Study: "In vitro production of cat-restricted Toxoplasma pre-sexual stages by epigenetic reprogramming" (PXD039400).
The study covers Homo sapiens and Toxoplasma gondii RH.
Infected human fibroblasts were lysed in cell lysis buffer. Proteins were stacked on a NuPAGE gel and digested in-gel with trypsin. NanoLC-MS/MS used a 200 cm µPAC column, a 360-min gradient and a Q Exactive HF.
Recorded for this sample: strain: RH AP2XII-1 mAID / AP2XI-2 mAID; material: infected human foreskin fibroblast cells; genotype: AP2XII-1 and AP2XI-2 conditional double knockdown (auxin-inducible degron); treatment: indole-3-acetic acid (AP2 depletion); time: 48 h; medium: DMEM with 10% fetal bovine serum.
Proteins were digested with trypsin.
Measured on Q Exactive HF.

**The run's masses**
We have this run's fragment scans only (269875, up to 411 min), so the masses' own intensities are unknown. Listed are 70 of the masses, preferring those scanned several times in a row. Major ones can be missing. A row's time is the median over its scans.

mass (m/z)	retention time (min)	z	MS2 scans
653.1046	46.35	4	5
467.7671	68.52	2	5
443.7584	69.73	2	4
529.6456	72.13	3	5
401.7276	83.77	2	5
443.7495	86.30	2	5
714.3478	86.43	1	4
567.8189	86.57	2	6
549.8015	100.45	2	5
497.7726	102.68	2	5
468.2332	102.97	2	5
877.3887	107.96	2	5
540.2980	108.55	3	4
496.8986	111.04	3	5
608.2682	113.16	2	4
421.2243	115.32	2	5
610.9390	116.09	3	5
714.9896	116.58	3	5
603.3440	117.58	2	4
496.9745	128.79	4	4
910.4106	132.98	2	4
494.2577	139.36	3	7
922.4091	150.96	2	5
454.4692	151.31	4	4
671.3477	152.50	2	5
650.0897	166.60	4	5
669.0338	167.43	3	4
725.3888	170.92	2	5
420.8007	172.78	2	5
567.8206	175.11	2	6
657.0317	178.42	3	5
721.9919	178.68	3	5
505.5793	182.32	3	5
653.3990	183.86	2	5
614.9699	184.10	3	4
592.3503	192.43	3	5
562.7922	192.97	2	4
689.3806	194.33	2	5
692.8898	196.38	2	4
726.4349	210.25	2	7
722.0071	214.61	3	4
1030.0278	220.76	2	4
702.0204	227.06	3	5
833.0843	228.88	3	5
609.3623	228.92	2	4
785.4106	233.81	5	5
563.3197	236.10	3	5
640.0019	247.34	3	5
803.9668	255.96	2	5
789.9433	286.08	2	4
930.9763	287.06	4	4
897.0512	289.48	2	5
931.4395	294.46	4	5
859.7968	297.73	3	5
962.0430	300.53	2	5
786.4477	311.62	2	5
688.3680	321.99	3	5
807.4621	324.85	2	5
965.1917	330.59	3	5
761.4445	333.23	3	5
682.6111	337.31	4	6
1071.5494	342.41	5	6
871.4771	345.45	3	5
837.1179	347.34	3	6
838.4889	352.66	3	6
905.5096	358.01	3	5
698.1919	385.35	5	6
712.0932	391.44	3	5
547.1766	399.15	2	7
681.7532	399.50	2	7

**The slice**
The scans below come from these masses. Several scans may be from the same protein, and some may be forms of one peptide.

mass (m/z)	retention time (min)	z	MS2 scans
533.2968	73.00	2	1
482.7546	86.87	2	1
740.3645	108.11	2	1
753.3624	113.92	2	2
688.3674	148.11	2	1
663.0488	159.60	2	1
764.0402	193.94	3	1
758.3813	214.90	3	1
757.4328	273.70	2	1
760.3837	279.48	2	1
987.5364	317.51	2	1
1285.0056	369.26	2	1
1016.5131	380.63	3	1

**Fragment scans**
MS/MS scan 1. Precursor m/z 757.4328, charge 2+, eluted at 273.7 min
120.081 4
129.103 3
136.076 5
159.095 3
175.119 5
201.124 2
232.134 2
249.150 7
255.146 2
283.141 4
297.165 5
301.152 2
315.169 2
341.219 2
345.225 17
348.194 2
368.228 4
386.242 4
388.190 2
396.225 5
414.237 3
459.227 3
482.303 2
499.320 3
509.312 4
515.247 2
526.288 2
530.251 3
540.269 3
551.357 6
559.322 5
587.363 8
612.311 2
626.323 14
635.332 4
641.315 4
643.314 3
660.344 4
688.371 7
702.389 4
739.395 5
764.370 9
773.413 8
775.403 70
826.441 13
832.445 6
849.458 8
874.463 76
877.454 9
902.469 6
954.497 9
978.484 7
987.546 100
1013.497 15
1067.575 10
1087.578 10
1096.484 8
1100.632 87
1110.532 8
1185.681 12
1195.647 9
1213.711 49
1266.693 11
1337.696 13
Proposed peptide: GGSVLLLVSEVDGLR, probability 0.99
Source protein: Putative vacuolar protein sorting 16 (TGRH88_006520, A0A7J6KDY7, Toxoplasma gondii)
Annotated peaks:
175.12: y1
283.14: b4-H2O
301.15: b4
345.23: y3
386.24: a5
396.23: b5-H2O
414.24: b5
509.31: b6-H2O
559.32: y5
688.37: y6
775.40: y7
874.46: y8
987.55: y9
1100.63: y10
1213.71: y11
Further peaks fit a co-eluting peptide: SQVEAQVLESNPLLEAFGNAR/3 at m/z 758.06, with b3 315.17, b5 515.25, y6 635.33, y7 764.37, y8 877.45

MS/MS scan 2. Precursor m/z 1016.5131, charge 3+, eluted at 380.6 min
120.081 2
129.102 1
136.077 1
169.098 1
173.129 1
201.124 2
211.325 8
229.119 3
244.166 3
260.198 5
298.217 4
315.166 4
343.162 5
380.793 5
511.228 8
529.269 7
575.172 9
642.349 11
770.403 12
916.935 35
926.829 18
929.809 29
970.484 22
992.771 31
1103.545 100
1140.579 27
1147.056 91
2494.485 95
Proposed peptide: LSNVEVISPSDETTNALHAVAEFFTDLK, probability 0.90
Source protein: Transmembrane protein (TGVEG_226450, A0A125YK49, Toxoplasma gondii)
Annotated peaks:
120.08: imm. F
129.10: y1-H2O
173.13: a2
201.12: b2
229.12: internal VE
260.20: y2
315.17: b3
343.16: internal NVE
642.35: b6
770.40: y6
970.48: y8
1103.55: y20 2+
1140.58: y10
1147.06: y21 2+

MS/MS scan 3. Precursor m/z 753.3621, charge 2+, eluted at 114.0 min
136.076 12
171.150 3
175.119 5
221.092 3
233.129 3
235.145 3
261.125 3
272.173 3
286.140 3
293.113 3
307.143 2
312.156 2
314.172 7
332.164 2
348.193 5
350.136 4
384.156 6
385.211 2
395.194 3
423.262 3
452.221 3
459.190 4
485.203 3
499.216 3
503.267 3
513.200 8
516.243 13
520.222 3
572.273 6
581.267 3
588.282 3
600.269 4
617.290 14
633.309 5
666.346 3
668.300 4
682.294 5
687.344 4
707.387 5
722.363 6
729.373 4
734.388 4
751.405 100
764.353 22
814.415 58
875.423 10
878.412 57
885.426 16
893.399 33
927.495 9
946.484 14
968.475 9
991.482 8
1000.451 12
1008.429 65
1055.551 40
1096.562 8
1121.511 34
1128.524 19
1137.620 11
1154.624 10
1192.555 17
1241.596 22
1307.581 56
Proposed peptide: VVDALDEFTPEDR, probability 0.99
Source protein: Transmembrane protein (TGVEG_226450, A0A125YK49, Toxoplasma gondii)
Annotated peaks:
171.15: a2
175.12: y1
286.14: internal VDA
314.17: b3
385.21: b4
499.22: y4-NH3
516.24: y4
600.27: y5-NH3
617.29: y5
764.35: y6
893.40: y7
1008.43: y8
1121.51: y9
1192.56: y10
1307.58: y11
Further peaks fit a co-eluting peptide: YGYEIPVDM(+15.99)LC(+57.02)K/2 at m/z 752.35, with b2 221.09, y2 307.14, b3 384.16, b4 513.20, y5 682.29, y7 878.41

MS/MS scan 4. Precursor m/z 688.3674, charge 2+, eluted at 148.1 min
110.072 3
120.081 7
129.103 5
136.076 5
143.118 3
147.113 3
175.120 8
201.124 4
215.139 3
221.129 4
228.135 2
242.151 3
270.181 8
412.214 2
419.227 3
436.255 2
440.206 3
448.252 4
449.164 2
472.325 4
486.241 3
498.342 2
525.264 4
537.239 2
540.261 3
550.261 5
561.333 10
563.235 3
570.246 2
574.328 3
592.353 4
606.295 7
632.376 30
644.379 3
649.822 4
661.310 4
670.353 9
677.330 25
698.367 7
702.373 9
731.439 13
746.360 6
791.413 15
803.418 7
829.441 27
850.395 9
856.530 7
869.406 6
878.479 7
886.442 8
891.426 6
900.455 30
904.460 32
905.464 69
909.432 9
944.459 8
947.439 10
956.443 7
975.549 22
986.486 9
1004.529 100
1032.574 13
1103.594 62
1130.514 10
Proposed peptide: LDDGPFVALSVSR, probability 0.99
Source protein: Putative vacuolar protein sorting 16 (TGRH88_006520, A0A7J6KDY7, Toxoplasma gondii)
Annotated peaks:
120.08: imm. F
175.12: y1
201.12: a2
448.25: y4
561.33: y5
632.38: y6
731.44: y7
975.55: y9
1032.57: y10

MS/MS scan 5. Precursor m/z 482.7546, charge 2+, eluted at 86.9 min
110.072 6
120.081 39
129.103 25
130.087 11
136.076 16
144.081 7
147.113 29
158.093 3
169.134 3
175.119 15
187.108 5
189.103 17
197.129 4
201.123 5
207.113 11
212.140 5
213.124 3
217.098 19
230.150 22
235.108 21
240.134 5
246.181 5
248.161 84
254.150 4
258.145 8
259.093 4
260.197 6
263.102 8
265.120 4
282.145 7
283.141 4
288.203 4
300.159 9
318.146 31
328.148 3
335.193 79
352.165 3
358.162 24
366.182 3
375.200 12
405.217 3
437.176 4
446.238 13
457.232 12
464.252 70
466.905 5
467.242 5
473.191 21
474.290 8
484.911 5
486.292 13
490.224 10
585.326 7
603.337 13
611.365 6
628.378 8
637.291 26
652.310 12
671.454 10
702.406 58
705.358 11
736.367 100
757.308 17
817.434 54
Proposed peptide: FDVEEVVK, probability 0.99
Source protein: Transmembrane protein (TGVEG_226450, A0A125YK49, Toxoplasma gondii)
Annotated peaks:
120.08: imm. F
129.10: y1-H2O
130.09: y1-NH3
147.11: y1
235.11: a2
246.18: y2
263.10: b2
358.16: internal VEE
457.23: internal VEEV
473.19: internal DVEE
474.29: y4
585.33: y5-H2O
603.34: y5
702.41: y6
817.43: y7
Further peaks fit a co-eluting peptide: LIVFDAER/2 at m/z 481.77, with y1 175.12, y3 375.20, y4 490.22, y5 637.29, y6 736.37

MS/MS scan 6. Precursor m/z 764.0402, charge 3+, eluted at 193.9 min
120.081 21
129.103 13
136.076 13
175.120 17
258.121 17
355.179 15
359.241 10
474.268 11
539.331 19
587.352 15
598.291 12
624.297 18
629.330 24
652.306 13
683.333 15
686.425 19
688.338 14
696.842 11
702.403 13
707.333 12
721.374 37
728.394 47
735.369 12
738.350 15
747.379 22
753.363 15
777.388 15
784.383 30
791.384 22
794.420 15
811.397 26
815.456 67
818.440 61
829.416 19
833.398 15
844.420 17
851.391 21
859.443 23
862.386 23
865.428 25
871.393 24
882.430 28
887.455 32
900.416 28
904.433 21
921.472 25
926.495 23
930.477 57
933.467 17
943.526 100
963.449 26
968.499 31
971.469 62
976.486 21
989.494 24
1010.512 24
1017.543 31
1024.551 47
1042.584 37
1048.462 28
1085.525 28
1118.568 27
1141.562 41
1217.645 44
Proposed peptide: ALM(+15.99)WDDKDQQ(+0.98)VQEVLDIAR, probability 0.45; or ALM(+15.99)WDDKDQ(+0.98)QVQEVLDIAR, probability 0.40; or other, probability 0.15
Source protein: Transmembrane protein (TGVEG_226450, A0A125YK49, Toxoplasma gondii)
Annotated peaks (top candidate):
175.12: y1
359.24: y3
474.27: y4
587.35: y5
686.43: y6
815.46: y7
829.42: y14 2+
900.42: b15-NH3 2+
926.50: y8-NH3
943.53: y8
971.47: y16-NH3 2+
1042.58: y9

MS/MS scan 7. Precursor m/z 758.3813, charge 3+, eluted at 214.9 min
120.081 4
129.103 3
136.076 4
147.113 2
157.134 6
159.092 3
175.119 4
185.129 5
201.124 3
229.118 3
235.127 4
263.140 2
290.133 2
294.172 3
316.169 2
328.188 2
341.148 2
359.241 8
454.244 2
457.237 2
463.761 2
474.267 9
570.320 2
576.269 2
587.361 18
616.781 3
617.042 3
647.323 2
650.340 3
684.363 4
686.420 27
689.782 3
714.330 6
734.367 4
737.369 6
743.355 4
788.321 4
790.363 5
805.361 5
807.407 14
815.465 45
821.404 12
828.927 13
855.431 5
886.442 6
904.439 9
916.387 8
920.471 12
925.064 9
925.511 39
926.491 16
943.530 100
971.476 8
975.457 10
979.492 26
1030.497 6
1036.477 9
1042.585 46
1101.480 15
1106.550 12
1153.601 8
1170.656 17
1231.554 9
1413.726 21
Proposed peptide: ALMWDDKDQQVQEVLDIAR, probability 0.99
Source protein: Transmembrane protein (TGVEG_226450, A0A125YK49, Toxoplasma gondii)
Annotated peaks:
157.13: a2
159.09: imm. W
175.12: y1
185.13: b2
201.12: internal EV-CO
229.12: internal EV
316.17: b3
328.19: internal VLD
359.24: y3
457.24: y4-NH3
474.27: y4
570.32: y5-NH3
587.36: y5
686.42: y6
815.47: y7
828.93: y14 2+
886.44: y15 2+
925.51: y8-H2O
926.49: y8-NH3
943.53: y8
979.49: y16 2+
1036.48: y17-NH3 2+
1042.59: y9
1153.60: y10-NH3
1170.66: y10
1231.55: b10
1413.73: y12

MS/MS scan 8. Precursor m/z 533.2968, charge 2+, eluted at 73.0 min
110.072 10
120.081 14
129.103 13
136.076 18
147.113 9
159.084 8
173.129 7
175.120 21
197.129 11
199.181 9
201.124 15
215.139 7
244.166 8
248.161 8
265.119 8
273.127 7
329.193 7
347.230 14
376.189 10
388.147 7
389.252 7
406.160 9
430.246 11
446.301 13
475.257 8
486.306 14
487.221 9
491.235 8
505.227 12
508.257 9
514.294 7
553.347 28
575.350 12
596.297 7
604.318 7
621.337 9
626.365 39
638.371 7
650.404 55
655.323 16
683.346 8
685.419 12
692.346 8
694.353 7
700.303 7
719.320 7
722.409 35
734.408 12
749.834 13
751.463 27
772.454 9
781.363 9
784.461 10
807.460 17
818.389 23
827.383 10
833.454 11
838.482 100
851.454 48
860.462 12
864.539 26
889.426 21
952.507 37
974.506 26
Proposed peptide: LTEFEVVTK, probability 0.99
Source protein: Putative vacuolar protein sorting 16 (TGRH88_006520, A0A7J6KDY7, Toxoplasma gondii)
Annotated peaks:
120.08: imm. F
129.10: y1-H2O
147.11: y1
197.13: b2-H2O
215.14: b2
248.16: y2
347.23: y3
376.19: internal FEV
406.16: internal EFE
446.30: y4
475.26: internal FEVV
505.23: internal EFEV
575.35: y5
722.41: y6
833.45: y7-H2O
851.45: y7
952.51: y8

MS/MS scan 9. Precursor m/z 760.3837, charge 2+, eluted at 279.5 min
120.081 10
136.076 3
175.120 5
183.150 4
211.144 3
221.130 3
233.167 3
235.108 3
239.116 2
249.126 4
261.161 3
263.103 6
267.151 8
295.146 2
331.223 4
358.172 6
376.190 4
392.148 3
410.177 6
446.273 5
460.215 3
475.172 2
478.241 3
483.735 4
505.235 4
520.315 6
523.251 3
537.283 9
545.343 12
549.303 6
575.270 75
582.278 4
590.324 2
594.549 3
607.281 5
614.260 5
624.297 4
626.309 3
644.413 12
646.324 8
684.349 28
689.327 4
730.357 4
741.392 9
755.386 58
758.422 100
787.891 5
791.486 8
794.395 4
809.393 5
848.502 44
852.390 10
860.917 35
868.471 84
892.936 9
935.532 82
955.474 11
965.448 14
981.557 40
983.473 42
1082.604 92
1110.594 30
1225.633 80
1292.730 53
Proposed peptide: FFDELLAFAQYR, probability 0.99
Source protein: Putative vacuolar protein sorting 16 (TGRH88_006520, A0A7J6KDY7, Toxoplasma gondii)
Annotated peaks:
120.08: imm. F
136.08: imm. Y
175.12: y1
267.15: a2
295.15: b2
392.15: internal FDE
410.18: b3
505.24: internal FDEL
537.28: y4
684.35: y5
755.39: y6
868.47: y7
981.56: y8
1110.59: y9
1225.63: y10
Further peaks fit a co-eluting peptide: THPVM(+15.99)NSSLPLFSGFVVSAIR/3 at m/z 759.07, with b2 239.12, y4 446.27, y5 545.34, y6 644.41, y7 791.49, y8 848.50, y9 935.53, b9 983.47, y10 1082.60

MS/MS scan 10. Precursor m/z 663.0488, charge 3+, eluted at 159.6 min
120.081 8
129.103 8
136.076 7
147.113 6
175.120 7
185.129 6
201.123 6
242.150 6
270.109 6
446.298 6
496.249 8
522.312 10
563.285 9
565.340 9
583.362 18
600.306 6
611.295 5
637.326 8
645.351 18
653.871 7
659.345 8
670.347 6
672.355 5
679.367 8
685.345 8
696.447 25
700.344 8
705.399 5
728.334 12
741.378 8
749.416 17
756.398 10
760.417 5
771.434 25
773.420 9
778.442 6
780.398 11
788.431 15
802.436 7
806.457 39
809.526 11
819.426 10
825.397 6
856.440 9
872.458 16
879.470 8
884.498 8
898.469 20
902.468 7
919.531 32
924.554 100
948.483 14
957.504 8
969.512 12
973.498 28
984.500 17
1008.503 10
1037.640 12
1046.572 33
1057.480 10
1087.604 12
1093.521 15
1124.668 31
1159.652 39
Proposed peptide: LALASSESPLVLGSPPALHK, probability 0.90
Source protein: Putative vacuolar protein sorting 16 (TGRH88_006520, A0A7J6KDY7, Toxoplasma gondii)
Annotated peaks:
129.10: y1-H2O
147.11: y1
185.13: b2
565.34: y5
672.36: b7
741.38: b8-H2O
749.42: y7
788.43: y8-H2O
806.46: y8
856.44: b9
919.53: y9
969.51: b10

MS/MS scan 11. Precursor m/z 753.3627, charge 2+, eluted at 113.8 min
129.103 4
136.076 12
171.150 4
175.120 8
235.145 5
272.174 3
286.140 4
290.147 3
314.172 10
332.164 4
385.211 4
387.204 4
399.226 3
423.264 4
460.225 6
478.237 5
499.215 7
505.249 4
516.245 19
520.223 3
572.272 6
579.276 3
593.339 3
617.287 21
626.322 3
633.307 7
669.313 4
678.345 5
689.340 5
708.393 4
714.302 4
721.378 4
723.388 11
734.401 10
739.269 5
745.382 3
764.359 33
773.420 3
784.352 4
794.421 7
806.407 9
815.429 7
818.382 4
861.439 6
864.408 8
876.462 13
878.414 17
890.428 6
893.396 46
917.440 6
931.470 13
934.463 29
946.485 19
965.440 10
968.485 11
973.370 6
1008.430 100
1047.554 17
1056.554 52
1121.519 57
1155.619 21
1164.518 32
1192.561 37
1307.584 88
Same precursor as scan 3 and at about the same time. The peaks in common include scan 3's y4, y5, y6, y7, y8, y9, y10 and y11.
Proposed peptide: VVDALDEFTPEDR, probability 0.99
Source protein: Transmembrane protein (TGVEG_226450, A0A125YK49, Toxoplasma gondii)
Annotated peaks:
171.15: a2
175.12: y1
286.14: internal VDA
290.15: y2
314.17: b3
385.21: b4
399.23: internal VDAL
499.22: y4-NH3
516.25: y4
617.29: y5
764.36: y6
893.40: y7
1008.43: y8
1121.52: y9
1192.56: y10
1307.58: y11

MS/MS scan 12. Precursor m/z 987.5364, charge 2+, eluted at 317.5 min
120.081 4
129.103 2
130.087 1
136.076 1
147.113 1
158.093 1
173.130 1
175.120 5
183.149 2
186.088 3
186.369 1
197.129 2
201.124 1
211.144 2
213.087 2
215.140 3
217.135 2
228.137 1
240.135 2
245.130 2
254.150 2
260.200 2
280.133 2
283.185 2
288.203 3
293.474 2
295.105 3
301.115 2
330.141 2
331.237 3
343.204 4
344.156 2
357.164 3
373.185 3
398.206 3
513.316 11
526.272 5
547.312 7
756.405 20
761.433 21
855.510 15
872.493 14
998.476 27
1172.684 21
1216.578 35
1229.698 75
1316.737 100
Proposed peptide: NAGSQSLSGGLLQTLTDALK, probability 0.99
Source protein: Putative vacuolar protein sorting 16 (TGRH88_006520, A0A7J6KDY7, Toxoplasma gondii)
Annotated peaks:
129.10: y1-H2O
130.09: y1-NH3
147.11: y1
158.09: a2
173.13: internal SL-CO
186.09: b2
197.13: internal TL-H2O
201.12: internal SL
215.14: internal TL
228.14: internal GGL
260.20: y2
330.14: b4
331.24: y3
344.16: internal AGSQ
547.31: y5
761.43: y7
1172.68: y11
1229.70: y12
1316.74: y13

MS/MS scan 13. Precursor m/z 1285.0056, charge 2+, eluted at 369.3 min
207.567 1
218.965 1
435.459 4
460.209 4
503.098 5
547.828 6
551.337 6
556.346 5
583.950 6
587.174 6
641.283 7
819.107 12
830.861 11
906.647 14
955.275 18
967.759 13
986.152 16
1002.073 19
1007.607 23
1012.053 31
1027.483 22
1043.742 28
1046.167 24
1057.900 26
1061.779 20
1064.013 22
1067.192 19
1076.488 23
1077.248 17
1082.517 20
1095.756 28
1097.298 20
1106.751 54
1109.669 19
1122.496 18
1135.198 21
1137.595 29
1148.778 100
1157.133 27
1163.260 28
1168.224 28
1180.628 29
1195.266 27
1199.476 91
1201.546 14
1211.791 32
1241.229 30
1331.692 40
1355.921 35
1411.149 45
Proposed peptide: unassigned

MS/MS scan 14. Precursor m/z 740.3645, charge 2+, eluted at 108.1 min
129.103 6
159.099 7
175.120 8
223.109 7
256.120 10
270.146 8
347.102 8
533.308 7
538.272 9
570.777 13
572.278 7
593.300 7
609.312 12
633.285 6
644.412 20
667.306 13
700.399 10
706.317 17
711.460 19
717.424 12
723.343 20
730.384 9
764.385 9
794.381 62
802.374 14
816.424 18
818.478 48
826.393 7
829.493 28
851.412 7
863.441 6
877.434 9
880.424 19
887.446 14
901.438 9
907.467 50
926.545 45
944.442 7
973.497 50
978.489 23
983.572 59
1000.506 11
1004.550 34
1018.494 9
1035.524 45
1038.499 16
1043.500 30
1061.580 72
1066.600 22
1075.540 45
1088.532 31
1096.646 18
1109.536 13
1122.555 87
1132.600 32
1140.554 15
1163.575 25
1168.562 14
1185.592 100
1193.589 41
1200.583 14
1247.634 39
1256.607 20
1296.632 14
Proposed peptide: AC(+57.02)DAGWTALTVASR as its M+1 isotope, probability 0.99
Source protein: Putative vacuolar protein sorting 16 (TGRH88_006520, A0A7J6KDY7, Toxoplasma gondii)
Annotated peaks:
175.12: y1
347.10: b3
533.31: y5
700.40: y7-NH3
717.42: y7
818.48: y8
1004.55: y9
1061.58: y10
1132.60: y11
1247.63: y12

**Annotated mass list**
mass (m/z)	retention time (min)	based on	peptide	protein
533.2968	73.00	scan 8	LTEFEVVTK	Putative vacuolar protein sorting 16 (A0A7J6KDY7)
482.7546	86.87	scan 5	FDVEEVVK	Transmembrane protein (A0A125YK49)
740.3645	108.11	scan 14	AC(+57.02)DAGWTALTVASR as its M+1 isotope	Putative vacuolar protein sorting 16 (A0A7J6KDY7)
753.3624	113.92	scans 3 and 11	VVDALDEFTPEDR	Transmembrane protein (A0A125YK49)
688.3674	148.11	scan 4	LDDGPFVALSVSR	Putative vacuolar protein sorting 16 (A0A7J6KDY7)
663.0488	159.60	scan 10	LALASSESPLVLGSPPALHK	Putative vacuolar protein sorting 16 (A0A7J6KDY7)
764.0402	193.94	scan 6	ALM(+15.99)WDDKDQQ(+0.98)VQEVLDIAR (uncertain)	Transmembrane protein (A0A125YK49)
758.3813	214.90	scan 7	ALMWDDKDQQVQEVLDIAR	Transmembrane protein (A0A125YK49)
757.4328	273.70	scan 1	GGSVLLLVSEVDGLR	Putative vacuolar protein sorting 16 (A0A7J6KDY7)
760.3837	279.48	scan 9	FFDELLAFAQYR	Putative vacuolar protein sorting 16 (A0A7J6KDY7)
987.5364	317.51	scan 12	NAGSQSLSGGLLQTLTDALK	Putative vacuolar protein sorting 16 (A0A7J6KDY7)
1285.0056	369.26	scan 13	not assigned	-
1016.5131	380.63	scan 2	LSNVEVISPSDETTNALHAVAEFFTDLK	Transmembrane protein (A0A125YK49)

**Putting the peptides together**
- Scans 1, 4, 8, 9, 10, 12 and 14: 7 peptides of Putative vacuolar protein sorting 16 (TGRH88_006520, A0A7J6KDY7, Toxoplasma gondii). These scans cover residues 259-271, 355-369, 561-580, 611-619, 708-721, 833-844 and 898-917 of its 920 residues.
- Scans 2, 3, 5, 6, 7 and 11: 4 peptides of Transmembrane protein (TGVEG_226450, A0A125YK49, Toxoplasma gondii). These scans cover residues 171-178, 224-251, 276-294 and 301-313 of its 514 residues.